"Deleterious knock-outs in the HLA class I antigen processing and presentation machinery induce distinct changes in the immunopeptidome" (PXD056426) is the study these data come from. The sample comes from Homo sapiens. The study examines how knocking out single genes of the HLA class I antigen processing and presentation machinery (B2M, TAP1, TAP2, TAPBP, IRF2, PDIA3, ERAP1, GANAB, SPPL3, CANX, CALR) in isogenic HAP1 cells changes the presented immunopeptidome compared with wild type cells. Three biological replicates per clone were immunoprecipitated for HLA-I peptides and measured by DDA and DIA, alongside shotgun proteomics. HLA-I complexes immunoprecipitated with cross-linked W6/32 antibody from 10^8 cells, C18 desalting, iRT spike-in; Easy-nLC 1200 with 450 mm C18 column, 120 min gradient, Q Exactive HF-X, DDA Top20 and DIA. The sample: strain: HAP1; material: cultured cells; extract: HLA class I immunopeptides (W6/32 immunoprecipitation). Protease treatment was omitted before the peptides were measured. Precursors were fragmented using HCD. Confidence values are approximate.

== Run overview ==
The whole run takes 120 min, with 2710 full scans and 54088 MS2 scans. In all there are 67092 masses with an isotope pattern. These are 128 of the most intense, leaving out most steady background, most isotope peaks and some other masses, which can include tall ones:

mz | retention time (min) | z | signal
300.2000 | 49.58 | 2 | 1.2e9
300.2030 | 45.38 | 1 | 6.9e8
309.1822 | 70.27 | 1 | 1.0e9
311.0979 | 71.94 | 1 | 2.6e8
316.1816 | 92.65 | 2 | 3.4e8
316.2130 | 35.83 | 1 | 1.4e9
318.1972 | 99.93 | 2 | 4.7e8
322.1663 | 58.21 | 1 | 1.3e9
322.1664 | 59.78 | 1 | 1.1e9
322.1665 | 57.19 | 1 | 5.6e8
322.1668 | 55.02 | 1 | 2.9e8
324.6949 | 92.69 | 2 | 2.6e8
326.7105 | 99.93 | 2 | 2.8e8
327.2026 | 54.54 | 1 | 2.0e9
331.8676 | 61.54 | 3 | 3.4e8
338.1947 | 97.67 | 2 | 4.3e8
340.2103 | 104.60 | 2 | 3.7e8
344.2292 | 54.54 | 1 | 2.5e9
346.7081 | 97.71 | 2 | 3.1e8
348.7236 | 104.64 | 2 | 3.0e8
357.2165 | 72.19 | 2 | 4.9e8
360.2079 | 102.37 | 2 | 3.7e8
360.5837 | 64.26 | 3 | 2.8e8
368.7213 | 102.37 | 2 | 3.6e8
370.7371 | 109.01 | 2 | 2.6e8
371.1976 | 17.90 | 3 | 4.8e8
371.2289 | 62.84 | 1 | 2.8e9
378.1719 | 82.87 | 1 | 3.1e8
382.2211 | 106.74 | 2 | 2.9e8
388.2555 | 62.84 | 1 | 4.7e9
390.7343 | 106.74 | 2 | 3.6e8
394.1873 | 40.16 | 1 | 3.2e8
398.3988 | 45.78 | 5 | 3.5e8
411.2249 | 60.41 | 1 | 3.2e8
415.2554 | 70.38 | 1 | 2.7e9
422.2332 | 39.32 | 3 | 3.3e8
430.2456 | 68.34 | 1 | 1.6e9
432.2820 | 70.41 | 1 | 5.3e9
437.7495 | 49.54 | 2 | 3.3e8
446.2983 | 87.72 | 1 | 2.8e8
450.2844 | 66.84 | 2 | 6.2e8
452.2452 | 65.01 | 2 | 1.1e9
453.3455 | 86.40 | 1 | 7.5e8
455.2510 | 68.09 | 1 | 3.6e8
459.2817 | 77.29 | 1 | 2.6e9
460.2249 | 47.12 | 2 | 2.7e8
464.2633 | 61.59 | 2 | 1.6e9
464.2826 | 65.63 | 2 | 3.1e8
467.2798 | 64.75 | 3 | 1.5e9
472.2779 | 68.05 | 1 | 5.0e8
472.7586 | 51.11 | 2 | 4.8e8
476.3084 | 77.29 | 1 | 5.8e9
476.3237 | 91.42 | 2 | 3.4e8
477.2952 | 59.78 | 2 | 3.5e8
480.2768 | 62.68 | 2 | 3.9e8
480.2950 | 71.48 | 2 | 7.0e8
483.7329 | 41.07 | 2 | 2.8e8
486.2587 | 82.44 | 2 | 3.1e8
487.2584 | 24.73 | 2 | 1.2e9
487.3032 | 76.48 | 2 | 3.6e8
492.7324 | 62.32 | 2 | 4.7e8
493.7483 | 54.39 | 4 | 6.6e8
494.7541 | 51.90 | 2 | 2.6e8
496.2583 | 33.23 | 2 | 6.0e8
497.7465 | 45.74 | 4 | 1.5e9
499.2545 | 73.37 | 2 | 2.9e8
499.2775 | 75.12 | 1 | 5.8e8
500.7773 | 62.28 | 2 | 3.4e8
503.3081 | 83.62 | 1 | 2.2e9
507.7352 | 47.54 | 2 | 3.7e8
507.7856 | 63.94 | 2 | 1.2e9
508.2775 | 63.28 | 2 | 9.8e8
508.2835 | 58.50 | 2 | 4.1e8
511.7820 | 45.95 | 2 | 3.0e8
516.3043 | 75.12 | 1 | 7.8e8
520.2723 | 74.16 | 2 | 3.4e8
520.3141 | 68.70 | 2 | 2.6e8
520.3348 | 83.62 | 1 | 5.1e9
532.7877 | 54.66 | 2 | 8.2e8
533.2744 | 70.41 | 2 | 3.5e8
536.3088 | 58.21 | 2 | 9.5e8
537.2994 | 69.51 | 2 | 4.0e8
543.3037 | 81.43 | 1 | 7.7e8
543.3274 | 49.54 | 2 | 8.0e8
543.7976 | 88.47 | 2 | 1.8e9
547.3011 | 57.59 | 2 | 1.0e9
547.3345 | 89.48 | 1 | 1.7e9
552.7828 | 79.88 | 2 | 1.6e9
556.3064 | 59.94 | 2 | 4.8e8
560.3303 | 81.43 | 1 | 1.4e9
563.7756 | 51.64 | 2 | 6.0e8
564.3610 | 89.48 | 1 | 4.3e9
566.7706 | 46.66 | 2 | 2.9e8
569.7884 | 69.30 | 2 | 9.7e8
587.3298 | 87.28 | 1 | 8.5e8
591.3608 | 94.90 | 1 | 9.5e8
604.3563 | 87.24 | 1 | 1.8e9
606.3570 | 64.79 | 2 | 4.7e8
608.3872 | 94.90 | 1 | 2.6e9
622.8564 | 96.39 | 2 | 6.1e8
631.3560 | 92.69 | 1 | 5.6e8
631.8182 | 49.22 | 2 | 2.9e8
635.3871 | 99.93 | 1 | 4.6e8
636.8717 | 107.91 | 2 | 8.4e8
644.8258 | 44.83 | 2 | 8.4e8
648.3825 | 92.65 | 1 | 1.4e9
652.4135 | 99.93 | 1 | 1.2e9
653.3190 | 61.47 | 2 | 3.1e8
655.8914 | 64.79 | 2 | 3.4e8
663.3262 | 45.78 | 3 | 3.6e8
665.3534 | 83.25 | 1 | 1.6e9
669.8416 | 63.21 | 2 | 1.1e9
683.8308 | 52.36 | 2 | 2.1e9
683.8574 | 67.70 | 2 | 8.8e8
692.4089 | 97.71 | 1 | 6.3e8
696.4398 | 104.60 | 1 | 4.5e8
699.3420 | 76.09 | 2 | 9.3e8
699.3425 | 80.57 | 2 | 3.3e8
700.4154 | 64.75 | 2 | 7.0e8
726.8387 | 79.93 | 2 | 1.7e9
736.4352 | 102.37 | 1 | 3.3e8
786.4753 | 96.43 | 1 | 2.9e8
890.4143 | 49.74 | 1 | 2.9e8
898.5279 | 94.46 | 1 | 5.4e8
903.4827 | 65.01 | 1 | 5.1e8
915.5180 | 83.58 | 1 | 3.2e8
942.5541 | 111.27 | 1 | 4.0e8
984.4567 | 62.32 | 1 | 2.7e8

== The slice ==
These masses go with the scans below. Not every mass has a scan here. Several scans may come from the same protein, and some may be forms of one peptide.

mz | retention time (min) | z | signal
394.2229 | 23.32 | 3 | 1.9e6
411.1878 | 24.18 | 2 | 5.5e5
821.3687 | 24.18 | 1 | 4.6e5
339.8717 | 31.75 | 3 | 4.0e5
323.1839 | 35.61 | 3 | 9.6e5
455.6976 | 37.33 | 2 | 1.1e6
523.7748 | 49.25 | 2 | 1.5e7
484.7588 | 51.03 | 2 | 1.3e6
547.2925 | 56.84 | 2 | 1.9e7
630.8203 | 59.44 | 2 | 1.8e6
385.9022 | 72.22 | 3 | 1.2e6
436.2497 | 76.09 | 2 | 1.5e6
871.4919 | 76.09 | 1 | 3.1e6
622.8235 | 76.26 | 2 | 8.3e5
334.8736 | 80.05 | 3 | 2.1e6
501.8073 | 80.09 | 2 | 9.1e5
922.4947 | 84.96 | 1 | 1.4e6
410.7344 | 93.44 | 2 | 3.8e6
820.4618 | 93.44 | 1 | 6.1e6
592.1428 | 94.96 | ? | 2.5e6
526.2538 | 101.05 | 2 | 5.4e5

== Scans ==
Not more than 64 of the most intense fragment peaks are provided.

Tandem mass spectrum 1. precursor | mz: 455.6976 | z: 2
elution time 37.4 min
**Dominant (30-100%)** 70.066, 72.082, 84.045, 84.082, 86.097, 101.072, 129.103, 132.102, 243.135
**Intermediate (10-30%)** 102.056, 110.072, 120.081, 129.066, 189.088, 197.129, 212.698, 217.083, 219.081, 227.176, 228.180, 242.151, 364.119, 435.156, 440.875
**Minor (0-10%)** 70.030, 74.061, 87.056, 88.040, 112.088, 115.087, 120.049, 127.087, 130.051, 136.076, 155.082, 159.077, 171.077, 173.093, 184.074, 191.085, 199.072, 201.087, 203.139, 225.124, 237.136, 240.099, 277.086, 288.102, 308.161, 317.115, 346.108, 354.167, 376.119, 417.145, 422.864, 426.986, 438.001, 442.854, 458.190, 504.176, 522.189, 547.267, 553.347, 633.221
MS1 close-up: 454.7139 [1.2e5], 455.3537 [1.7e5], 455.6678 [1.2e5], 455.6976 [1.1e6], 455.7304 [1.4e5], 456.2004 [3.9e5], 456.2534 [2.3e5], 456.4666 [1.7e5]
Potential peptides:
1) SEM(ox)ASEQL: firm
Source protein: mRNA export factor GLE1 (GLE1, Q53GS7)
Fragment assignments: 86.10 is imm(L/I); 132.10 is y1; 84.05 is imm(E-H2O); 243.14 is y2-NH3; 101.07 is imm(Q); 102.06 is imm(E); 364.12 is b3; 435.16 is b4; 217.08 is b2; 242.15 is y2-H2O; 189.09 is a2; 199.07 is b2-H2O; 522.19 is b5; 504.18 is b5-H2O; 417.15 is b4-H2O; 346.11 is b3-H2O; 633.22 is b6-H2O; 458.19 is b5-CH4SO

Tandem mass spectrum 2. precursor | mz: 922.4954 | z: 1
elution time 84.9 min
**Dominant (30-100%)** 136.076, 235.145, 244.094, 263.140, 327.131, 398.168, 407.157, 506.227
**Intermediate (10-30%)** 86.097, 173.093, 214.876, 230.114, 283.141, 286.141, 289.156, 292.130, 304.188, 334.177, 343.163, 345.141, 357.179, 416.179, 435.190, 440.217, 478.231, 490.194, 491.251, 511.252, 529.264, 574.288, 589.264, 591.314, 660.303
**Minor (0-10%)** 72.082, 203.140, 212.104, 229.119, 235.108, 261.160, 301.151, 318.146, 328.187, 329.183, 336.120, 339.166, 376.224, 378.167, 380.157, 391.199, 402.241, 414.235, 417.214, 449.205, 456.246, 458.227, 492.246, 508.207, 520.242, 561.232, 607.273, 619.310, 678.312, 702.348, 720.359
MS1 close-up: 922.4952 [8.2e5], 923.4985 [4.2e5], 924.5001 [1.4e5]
Potential peptides:
1) YVIDGATAL: fair
2) YQDIVTAL: speculative
3) YVGADLTAL: speculative
Source protein: Protein fem-1 homolog B (FEM1B, Q9UK73), if the peptide is right
Fragment assignments (first sequence): 263.14 is b2; 235.15 is a2; 136.08 is imm(Y); 244.09 is internal DGA; 345.14 is internal DGAT; 86.10 is imm(L/I); 357.18 is internal IDGA; 286.14 is internal IDG; 491.25 is b4; 304.19 is y3; 529.26 is y6-H2O; 230.11 is internal GAT; 591.31 is a6; 702.35 is b7-H2O; 212.10 is internal GAT-H2O; 376.22 is b3; 72.08 is imm(V); 301.15 is internal GATA; 328.19 is internal VID; 414.24 is y5-H2O; 619.31 is b6; 720.36 is b7; 203.14 is y2

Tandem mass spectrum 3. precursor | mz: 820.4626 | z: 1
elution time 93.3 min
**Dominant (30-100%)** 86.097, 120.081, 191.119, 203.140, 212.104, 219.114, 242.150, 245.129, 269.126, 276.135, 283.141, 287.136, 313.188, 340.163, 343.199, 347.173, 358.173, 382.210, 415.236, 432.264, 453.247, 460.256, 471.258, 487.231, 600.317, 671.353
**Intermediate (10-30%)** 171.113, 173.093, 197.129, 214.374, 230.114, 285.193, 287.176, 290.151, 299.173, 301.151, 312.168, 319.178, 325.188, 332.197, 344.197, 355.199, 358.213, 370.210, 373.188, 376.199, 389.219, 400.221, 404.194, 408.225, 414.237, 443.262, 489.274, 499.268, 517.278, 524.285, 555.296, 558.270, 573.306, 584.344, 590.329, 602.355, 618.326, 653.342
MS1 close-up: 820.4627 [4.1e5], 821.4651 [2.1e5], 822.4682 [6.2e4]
Potential peptides:
1) FALGAGTAL: firm
Source protein: NADPH-dependent 3-demethoxyubiquinone 3-hydroxylase, mitochondrial (COQ7, Q99807)
Fragment assignments: 219.11 is b2; 120.08 is imm(F); 86.10 is imm(L/I); 287.14 is internal GAGT; 600.32 is b7-H2O; 471.26 is y6-H2O; 432.26 is a5; 313.19 is internal ALGA; 242.15 is internal ALG; 212.10 is internal AGT-H2O; 343.20 is y4-H2O; 191.12 is a2; 203.14 is y2; 671.35 is b8-H2O; 460.26 is b5; 230.11 is internal AGT; 389.22 is b4; 414.24 is y5-H2O; 332.20 is b3; 584.34 is y7-H2O; 517.28 is b6; 301.15 is internal AGTA; 602.36 is y7; 590.33 is a7; 618.33 is b7; 299.17 is internal LGAG; 499.27 is b6-H2O

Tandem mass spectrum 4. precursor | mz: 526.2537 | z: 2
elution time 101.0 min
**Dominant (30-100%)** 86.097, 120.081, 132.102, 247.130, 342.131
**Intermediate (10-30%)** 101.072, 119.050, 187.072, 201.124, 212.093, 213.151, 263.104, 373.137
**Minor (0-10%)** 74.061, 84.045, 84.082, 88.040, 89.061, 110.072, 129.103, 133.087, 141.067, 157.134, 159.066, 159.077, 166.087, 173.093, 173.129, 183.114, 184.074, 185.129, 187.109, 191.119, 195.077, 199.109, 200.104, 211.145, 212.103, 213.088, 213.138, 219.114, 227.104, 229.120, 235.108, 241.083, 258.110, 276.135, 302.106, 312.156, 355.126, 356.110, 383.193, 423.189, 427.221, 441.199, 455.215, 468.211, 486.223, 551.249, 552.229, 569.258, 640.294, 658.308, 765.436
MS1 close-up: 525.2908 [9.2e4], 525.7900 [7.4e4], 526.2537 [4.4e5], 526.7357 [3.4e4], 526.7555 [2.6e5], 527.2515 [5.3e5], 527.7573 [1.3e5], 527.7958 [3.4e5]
Potential peptides:
1) QEDITAFDL: firm
Source protein: Transducin beta-like protein 3 (TBL3, Q12788)
Fragment assignments: 86.10 is imm(L/I); 120.08 is imm(F); 132.10 is y1; 247.13 is y2; 263.10 is internal FD; 373.14 is b3; 101.07 is a1; 229.12 is y2-H2O; 173.09 is internal TA; 88.04 is imm(D); 355.13 is b3-H2O; 258.11 is b2; 356.11 is b3-NH3; 569.26 is b5-H2O; 241.08 is b2-NH3; 84.05 is imm(E-H2O); 640.29 is b6-H2O; 235.11 is internal FD-CO; 191.12 is internal AF-CO; 74.06 is imm(T); 486.22 is b4; 658.31 is b6; 219.11 is internal AF; 468.21 is b4-H2O

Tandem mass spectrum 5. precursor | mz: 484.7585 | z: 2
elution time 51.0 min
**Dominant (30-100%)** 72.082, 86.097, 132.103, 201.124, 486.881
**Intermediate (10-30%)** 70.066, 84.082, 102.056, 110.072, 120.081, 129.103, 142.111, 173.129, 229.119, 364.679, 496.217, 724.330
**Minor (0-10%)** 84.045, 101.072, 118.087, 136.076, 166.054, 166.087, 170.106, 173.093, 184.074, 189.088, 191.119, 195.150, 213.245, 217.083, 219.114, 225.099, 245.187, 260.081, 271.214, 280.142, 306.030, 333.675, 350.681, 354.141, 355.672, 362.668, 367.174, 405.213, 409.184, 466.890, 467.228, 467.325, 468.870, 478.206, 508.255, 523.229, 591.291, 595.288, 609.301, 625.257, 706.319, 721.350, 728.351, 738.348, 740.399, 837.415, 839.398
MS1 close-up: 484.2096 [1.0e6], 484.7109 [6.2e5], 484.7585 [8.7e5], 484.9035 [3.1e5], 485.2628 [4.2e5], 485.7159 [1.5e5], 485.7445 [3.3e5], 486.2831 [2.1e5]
Potential peptides:
1) VEAAHSEIL: good
Source protein: Syntaxin-5 (STX5, Q13190)
Fragment assignments: 86.10 is imm(L/I); 72.08 is imm(V); 201.12 is a2; 132.10 is y1; 110.07 is imm(H); 229.12 is b2; 724.33 is b7; 102.06 is imm(E); 706.32 is b7-H2O; 280.14 is internal AAH; 84.05 is imm(E-H2O); 508.26 is b5; 354.14 is internal HSE; 217.08 is internal SE; 245.19 is y2; 837.42 is b8; 362.67 is b7++; 467.23 is internal HSEI; 367.17 is internal AAHS; 225.10 is internal HS; 189.09 is internal SE-CO; 740.40 is y7; 595.29 is b6; 409.18 is internal EAAH

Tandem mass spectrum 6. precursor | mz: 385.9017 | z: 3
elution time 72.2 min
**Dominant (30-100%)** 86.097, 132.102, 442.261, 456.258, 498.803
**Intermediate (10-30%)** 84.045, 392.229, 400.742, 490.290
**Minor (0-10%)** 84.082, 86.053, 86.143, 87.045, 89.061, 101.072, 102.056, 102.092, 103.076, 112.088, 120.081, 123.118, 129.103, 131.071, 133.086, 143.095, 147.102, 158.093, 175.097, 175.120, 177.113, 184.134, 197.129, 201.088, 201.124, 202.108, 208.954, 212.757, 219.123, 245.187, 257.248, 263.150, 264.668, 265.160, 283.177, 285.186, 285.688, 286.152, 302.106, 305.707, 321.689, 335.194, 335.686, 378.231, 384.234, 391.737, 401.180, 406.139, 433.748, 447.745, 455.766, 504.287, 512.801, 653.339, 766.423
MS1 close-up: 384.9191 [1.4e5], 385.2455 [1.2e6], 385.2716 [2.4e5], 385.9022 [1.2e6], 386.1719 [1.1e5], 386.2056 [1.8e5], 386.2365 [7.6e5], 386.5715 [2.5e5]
Potential peptides:
1) REERVLQLL: firm
Source protein: Transformation/transcription domain-associated protein (TRRAP, Q9Y4A5)
Fragment assignments: 86.10 is imm(L/I); 456.26 is b7++; 132.10 is y1; 392.23 is b6++; 84.05 is imm(E-H2O); 512.80 is b8++; 286.15 is b2; 101.07 is imm(Q); 335.69 is b5++; 447.75 is b7-NH3++; 245.19 is y2; 653.34 is b5-NH3; 102.06 is imm(E); 504.29 is b8-NH3++; 766.42 is b6-NH3; 112.09 is imm(R-NH3)

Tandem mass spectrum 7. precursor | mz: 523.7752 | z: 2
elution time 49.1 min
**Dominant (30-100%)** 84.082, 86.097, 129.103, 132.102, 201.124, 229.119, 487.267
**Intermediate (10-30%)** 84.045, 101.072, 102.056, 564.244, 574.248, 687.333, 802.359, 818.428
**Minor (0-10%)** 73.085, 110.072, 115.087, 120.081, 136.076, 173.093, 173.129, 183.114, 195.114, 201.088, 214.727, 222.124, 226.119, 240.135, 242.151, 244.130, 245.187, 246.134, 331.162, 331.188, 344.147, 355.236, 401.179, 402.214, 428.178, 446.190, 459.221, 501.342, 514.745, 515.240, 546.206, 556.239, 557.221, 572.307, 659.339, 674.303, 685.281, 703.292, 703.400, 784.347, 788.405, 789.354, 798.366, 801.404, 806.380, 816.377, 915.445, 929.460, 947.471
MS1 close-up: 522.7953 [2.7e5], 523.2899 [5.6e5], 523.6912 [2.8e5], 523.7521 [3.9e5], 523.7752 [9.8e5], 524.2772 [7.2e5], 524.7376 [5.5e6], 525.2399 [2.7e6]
Potential peptides:
1) VEDSDKQLL: firm
Source protein: Mitochondrial disaggregase (CLPB, Q9H078)
Fragment assignments: 201.12 is a2; 86.10 is imm(L/I); 229.12 is b2; 132.10 is y1; 84.08 is imm(K-NH3); 102.06 is imm(E); 802.36 is b7; 818.43 is y7; 101.07 is imm(Q); 84.05 is imm(E-H2O); 245.19 is y2; 244.13 is internal DK; 446.19 is internal DSDK; 674.30 is b6; 344.15 is b3; 947.47 is y8; 784.35 is b7-H2O; 703.40 is y6; 459.22 is internal SDKQ; 355.24 is y3-H2O; 915.45 is b8; 242.15 is internal QL; 501.34 is y4; 929.46 is y8-H2O; 546.21 is b5; 331.16 is internal SDK; 801.40 is y7-NH3

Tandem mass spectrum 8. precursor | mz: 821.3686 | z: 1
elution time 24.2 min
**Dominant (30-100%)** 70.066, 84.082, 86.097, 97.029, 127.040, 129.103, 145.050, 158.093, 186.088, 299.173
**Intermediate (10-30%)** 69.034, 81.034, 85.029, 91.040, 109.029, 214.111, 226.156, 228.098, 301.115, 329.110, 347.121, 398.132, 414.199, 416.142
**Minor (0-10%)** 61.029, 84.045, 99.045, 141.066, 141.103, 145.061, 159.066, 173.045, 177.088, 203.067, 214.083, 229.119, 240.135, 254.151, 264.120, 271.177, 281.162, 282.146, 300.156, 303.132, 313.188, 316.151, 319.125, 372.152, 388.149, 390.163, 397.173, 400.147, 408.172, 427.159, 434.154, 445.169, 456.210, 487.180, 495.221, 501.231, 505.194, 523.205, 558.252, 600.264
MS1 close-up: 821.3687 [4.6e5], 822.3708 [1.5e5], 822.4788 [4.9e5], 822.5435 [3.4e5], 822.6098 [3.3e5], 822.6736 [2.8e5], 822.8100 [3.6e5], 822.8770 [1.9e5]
Potential peptides:
1) NAIDSGSSA: firm
Source protein: Syndecan-3 (SDC3, O75056)
Fragment assignments: 186.09 is b2; 299.17 is b3; 86.10 is imm(L/I); 158.09 is a2; 347.12 is internal DSGS; 414.20 is b4; 177.09 is y2; 300.16 is internal AID; 501.23 is b5; 523.21 is y6; 271.18 is a3; 397.17 is b4-NH3; 316.15 is internal IDS; 264.12 is y3; 390.16 is y5-H2O; 505.19 is y6-H2O; 319.13 is internal SGSS; 303.13 is y4-H2O; 558.25 is b6; 408.17 is y5

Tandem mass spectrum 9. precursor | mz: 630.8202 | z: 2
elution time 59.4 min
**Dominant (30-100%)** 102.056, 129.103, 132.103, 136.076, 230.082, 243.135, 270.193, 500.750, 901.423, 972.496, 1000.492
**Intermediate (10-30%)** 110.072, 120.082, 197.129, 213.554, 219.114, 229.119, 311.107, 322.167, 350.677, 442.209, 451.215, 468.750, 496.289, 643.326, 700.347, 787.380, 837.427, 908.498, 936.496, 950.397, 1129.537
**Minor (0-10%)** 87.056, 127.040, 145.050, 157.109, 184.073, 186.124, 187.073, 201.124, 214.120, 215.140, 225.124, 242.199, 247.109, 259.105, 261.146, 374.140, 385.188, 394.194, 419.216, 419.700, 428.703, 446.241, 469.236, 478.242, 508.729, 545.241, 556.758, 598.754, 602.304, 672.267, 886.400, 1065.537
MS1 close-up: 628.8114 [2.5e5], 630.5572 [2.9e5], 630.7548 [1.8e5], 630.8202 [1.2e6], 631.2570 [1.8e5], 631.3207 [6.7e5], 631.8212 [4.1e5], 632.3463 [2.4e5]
Potential peptides:
1) RLPEM(ox)GSNVEL: firm
Source protein: Transformation/transcription domain-associated protein (TRRAP, Q9Y4A5)
Fragment assignments: 243.14 is y2-H2O; 901.42 is b8; 500.75 is b9++; 132.10 is y1; 270.19 is b2; 102.06 is imm(E); 1000.49 is b9; 972.50 is a9; 442.21 is b8-H2O++; 643.33 is b5; 229.12 is internal VE; 787.38 is b7; 350.68 is b6++; 322.17 is b5++; 496.29 is b4; 451.22 is b8++; 936.50 is b9-CH4SO; 1129.54 is b10; 837.43 is b8-CH4SO; 700.35 is b6; 261.15 is y2; 201.12 is internal VE-CO; 87.06 is imm(N); 385.19 is b7-H2O++; 186.12 is internal NV-CO; 242.20 is a2; 1065.54 is b10-CH4SO; 394.19 is b7++; 214.12 is internal NV; 556.76 is b10-NH3++; 374.14 is internal PEM(ox); 259.11 is internal GSN

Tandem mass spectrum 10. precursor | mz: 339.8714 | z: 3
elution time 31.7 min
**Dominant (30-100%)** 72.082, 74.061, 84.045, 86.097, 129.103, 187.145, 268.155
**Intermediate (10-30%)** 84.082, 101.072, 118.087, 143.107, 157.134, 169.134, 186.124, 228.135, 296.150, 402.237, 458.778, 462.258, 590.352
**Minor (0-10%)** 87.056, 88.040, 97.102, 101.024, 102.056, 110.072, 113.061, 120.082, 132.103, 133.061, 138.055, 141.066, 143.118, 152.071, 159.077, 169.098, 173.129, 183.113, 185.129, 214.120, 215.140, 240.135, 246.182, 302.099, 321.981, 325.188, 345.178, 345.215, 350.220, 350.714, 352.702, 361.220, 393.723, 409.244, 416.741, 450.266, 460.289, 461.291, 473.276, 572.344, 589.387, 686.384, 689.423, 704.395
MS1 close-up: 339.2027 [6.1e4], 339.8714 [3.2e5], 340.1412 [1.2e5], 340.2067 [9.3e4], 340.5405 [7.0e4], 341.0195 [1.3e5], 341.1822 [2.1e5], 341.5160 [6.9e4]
Potential peptides:
1) TLNVKSEKV: firm
Source protein: Flotillin-1 (FLOT1, O75955)
Fragment assignments: 86.10 is imm(L/I); 187.15 is a2; 72.08 is imm(V); 74.06 is a1; 84.05 is imm(E-H2O); 84.08 is imm(K-NH3); 186.12 is internal NV-CO; 228.14 is internal LN; 402.24 is y7++; 590.35 is y5; 118.09 is y1; 458.78 is y8++; 462.26 is y4; 473.28 is internal KSEK; 215.14 is b2; 246.18 is y2; 102.06 is imm(E); 87.06 is imm(N); 393.72 is y7-NH3++; 214.12 is internal NV; 689.42 is y6; 345.22 is y6++; 450.27 is y8-NH3++; 572.34 is y5-H2O; 345.18 is internal KSE

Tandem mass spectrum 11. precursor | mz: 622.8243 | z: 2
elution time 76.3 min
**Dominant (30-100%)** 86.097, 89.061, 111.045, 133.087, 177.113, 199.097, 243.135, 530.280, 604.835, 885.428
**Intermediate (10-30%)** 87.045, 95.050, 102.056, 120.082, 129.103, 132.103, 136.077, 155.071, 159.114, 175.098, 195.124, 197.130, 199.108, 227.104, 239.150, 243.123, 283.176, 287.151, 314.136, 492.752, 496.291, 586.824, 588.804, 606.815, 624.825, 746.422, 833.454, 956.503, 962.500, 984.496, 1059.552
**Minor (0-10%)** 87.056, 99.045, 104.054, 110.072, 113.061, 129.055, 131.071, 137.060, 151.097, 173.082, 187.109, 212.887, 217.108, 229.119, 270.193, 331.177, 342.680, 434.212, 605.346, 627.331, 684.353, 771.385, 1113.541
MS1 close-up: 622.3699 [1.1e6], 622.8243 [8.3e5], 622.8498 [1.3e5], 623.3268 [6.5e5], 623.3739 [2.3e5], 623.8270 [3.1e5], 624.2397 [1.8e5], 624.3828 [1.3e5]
Relative to scan 9, this peptide measures about 15.99 Da lighter. The peaks in common include that scan's b2, b4 and y1. Shifted by that mass, divided by the ion's charge: that scan's b5 to 627.33, b6 to 684.35, b6++ to 342.68, b7 to 771.39, b8 to 885.43.
Potential peptides:
1) RLPEMGSNVEL: firm
Source protein: Transformation/transcription domain-associated protein (TRRAP, Q9Y4A5)
Fragment assignments: 885.43 is b8; 243.14 is y2-H2O; 86.10 is imm(L/I); 956.50 is a9; 984.50 is b9; 132.10 is y1; 102.06 is imm(E); 496.29 is b4; 492.75 is b9++; 627.33 is b5; 684.35 is b6; 270.19 is b2; 771.39 is b7; 434.21 is b8-H2O++; 1113.54 is b10; 87.06 is imm(N); 342.68 is b6++; 104.05 is imm(M)

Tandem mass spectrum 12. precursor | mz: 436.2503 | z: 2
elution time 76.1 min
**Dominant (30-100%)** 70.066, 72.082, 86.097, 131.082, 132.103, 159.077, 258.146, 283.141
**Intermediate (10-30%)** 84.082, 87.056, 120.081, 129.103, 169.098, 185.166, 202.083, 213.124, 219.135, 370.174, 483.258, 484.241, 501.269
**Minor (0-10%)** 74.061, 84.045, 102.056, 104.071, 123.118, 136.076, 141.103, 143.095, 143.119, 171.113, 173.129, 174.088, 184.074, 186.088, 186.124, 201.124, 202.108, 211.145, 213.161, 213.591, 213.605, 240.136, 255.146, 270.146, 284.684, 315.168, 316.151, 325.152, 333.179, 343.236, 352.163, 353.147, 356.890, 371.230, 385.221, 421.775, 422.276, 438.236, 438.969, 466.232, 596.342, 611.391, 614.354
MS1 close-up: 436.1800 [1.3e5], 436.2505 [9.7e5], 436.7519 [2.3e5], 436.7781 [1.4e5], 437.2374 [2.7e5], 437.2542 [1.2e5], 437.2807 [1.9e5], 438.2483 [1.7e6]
Potential peptides:
1) SAVIPANSL: firm
Source protein: Sal-like protein 1 (SALL1, Q9NSC2)
Fragment assignments: 86.10 is imm(L/I); 258.15 is b3; 72.08 is imm(V); 159.08 is b2; 131.08 is a2; 132.10 is y1; 70.07 is imm(P); 283.14 is internal PAN; 219.14 is y2; 501.27 is y5; 169.10 is internal PA; 370.17 is internal PANS; 484.24 is y5-NH3; 483.26 is y5-H2O; 185.17 is internal VI-CO; 87.06 is imm(N); 202.08 is internal NS; 371.23 is b4; 315.17 is y3-H2O; 141.10 is internal PA-CO; 213.16 is internal VI; 201.12 is y2-H2O; 184.07 is internal NS-H2O; 143.12 is internal AV-CO; 171.11 is internal AV; 333.18 is y3; 596.34 is y6-H2O; 343.24 is a4; 316.15 is y3-NH3; 186.09 is internal AN; 174.09 is internal NS-CO; 211.15 is internal IP; 240.14 is b3-H2O; 614.35 is y6

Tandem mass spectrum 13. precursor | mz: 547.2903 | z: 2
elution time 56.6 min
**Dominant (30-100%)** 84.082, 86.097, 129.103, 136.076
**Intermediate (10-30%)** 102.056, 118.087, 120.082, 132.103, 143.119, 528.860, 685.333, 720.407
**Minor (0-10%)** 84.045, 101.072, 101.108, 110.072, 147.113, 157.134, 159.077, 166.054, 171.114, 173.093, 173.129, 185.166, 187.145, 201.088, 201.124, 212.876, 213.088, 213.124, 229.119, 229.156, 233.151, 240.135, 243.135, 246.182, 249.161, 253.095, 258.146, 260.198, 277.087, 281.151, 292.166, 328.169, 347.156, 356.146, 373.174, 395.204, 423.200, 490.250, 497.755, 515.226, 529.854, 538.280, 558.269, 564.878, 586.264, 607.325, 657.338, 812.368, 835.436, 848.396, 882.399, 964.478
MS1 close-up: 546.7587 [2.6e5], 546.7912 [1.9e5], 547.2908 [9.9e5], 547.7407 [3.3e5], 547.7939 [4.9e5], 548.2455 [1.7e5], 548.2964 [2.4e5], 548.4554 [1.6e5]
Potential peptides:
1) GLDHYVYKV: firm
Source protein: Probable helicase with zinc finger domain (HELZ, P42694)
Fragment assignments: 84.08 is imm(K-NH3); 86.10 is imm(L/I); 136.08 is imm(Y); 118.09 is y1; 685.33 is b6; 143.12 is a2; 110.07 is imm(H); 586.26 is b5; 246.18 is y2; 848.40 is b7; 101.11 is imm(K); 538.28 is precursor-H2O++; 558.27 is a5; 423.20 is b4; 171.11 is b2; 395.20 is a4; 229.16 is y2-NH3; 657.34 is a6; 515.23 is internal DHYV; 258.15 is a3

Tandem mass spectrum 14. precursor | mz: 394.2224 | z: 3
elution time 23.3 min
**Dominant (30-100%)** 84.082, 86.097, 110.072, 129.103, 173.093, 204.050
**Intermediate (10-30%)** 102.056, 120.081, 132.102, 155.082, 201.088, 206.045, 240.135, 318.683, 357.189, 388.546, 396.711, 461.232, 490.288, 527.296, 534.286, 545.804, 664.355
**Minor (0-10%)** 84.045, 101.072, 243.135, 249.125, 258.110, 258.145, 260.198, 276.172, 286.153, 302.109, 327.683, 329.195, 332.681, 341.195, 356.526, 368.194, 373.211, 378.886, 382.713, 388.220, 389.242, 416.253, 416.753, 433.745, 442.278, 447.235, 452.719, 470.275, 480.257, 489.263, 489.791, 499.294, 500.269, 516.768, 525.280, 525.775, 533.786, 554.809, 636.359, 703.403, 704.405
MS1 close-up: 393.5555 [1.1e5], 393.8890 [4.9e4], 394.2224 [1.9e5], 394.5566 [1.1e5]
Potential peptides:
1) REALGHQEKL: firm
Source protein: mRNA export factor GLE1 (GLE1, Q53GS7)
Fragment assignments: 86.10 is imm(L/I); 110.07 is imm(H); 173.09 is internal EA-CO; 84.08 is imm(K-NH3); 527.30 is b5; 132.10 is y1; 396.71 is b7++; 357.19 is b3; 461.23 is b8++; 102.06 is imm(E); 664.36 is b6; 388.55 is precursor-NH3+++; 201.09 is internal EA; 240.14 is internal EK-H2O; 101.07 is imm(Q); 332.68 is b6++; 84.05 is imm(E-H2O); 499.29 is y4-H2O; 525.28 is b9++; 327.68 is y5++; 260.20 is y2; 470.28 is b4; 389.24 is y3; 329.20 is a3; 258.11 is internal QE; 516.77 is b9-NH3++; 452.72 is b8-NH3++; 286.15 is b2; 258.15 is internal EK; 500.27 is y4-NH3; 442.28 is a4; 636.36 is a6; 388.22 is precursor-H2O+++

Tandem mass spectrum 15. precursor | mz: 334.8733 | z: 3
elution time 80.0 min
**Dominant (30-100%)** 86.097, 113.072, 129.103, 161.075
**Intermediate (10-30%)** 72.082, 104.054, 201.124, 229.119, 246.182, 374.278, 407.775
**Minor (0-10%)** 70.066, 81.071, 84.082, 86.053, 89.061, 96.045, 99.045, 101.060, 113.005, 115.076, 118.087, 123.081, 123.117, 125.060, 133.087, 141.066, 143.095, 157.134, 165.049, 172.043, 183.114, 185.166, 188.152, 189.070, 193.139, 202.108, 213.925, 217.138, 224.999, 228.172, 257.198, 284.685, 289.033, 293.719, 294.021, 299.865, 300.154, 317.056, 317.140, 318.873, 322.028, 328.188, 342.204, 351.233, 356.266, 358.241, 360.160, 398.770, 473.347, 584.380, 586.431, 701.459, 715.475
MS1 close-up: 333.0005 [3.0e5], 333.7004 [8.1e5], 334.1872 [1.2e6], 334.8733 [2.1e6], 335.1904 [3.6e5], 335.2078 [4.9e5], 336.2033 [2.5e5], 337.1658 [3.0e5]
Potential peptides:
1) GMLDLVKKV: firm
Source protein: Glucocorticoid modulatory element-binding protein 2 (GMEB2, Q9UKD1)
Fragment assignments: 86.10 is imm(L/I); 161.08 is a2; 72.08 is imm(V); 229.12 is internal LD; 201.12 is internal LD-CO; 407.78 is y7++; 374.28 is y3; 246.18 is y2; 104.05 is imm(M); 257.20 is internal KK; 701.46 is y6; 586.43 is y5; 351.23 is y6++; 228.17 is y2-H2O; 293.72 is y5++; 189.07 is b2; 84.08 is imm(K-NH3); 473.35 is y4; 118.09 is y1; 342.20 is internal LDL; 328.19 is internal DLV; 398.77 is y7-H2O++; 356.27 is y3-H2O; 360.16 is internal MLD

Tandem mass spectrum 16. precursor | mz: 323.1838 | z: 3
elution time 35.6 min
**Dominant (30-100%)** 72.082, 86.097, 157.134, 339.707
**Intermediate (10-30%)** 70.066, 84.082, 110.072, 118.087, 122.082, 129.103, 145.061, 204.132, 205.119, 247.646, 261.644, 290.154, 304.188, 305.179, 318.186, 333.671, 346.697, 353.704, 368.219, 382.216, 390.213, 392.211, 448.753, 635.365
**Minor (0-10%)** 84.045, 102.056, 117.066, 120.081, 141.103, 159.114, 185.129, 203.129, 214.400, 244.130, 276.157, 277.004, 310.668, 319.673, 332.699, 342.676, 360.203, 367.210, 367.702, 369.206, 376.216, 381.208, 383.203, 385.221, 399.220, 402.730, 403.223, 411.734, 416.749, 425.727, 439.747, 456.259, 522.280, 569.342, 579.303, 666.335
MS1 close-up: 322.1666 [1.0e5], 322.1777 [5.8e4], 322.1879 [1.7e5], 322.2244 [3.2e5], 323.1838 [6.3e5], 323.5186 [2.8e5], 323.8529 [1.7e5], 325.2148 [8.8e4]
Potential peptides:
1) ALDRIHGSV: firm
Source protein: Probable helicase with zinc finger domain (HELZ, P42694)
Fragment assignments: 72.08 is imm(V); 86.10 is imm(L/I); 157.13 is a2; 118.09 is y1; 110.07 is imm(H); 382.22 is b7++; 448.75 is y8++; 392.21 is y7++; 145.06 is internal GS; 205.12 is y2; 353.70 is b6++; 439.75 is y8-H2O++; 185.13 is b2; 385.22 is internal LDR; 244.13 is y3-H2O; 522.28 is internal DRIH; 383.20 is y7-H2O++; 425.73 is b8++; 456.26 is b4; 117.07 is internal GS-CO; 569.34 is b5

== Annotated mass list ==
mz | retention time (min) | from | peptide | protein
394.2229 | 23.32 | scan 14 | REALGHQEKL | GLE1
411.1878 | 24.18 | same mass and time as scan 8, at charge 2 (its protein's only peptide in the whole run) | NAIDSGSSA | SDC3 (rests on one peptide)
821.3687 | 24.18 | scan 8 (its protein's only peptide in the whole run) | NAIDSGSSA | SDC3 (rests on one peptide)
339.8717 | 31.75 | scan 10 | TLNVKSEKV | FLOT1
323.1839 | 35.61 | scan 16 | ALDRIHGSV | HELZ
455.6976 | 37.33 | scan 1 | SEM(ox)ASEQL | GLE1
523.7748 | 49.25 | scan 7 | VEDSDKQLL | CLPB
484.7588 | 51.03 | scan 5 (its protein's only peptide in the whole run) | VEAAHSEIL | STX5 (rests on one peptide)
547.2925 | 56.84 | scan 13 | GLDHYVYKV | HELZ
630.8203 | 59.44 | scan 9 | RLPEM(ox)GSNVEL | TRRAP
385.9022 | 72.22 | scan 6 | REERVLQLL | TRRAP
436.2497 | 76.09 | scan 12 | SAVIPANSL | SALL1
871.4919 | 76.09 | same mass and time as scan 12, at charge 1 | SAVIPANSL | SALL1
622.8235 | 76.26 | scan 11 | RLPEMGSNVEL | TRRAP
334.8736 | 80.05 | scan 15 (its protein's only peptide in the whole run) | GMLDLVKKV | GMEB2 (rests on one peptide)
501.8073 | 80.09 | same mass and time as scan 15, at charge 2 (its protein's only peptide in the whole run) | GMLDLVKKV | GMEB2 (rests on one peptide)
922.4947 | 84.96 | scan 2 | YVIDGATAL (uncertain) | FEM1B, if the peptide is right
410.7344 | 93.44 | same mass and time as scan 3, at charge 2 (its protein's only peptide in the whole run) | FALGAGTAL | COQ7 (rests on one peptide)
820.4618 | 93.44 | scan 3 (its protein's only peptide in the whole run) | FALGAGTAL | COQ7 (rests on one peptide)
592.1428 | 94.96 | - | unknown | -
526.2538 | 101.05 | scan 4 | QEDITAFDL | TBL3

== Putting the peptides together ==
- Scans 1 and 14: 2 peptides of mRNA export factor GLE1 (GLE1, Q53GS7). These scans cover residues 162-169 and 196-205 of its 698 residues.
- Scans 6, 9 and 11: 2 peptides of Transformation/transcription domain-associated protein (TRRAP, Q9Y4A5). These scans cover residues 696-706 and 3541-3549 of its 3859 residues.
- Scans 13 and 16: 2 peptides of Probable helicase with zinc finger domain (HELZ, P42694). These scans cover residues 341-349 and 1495-1503 of its 1942 residues.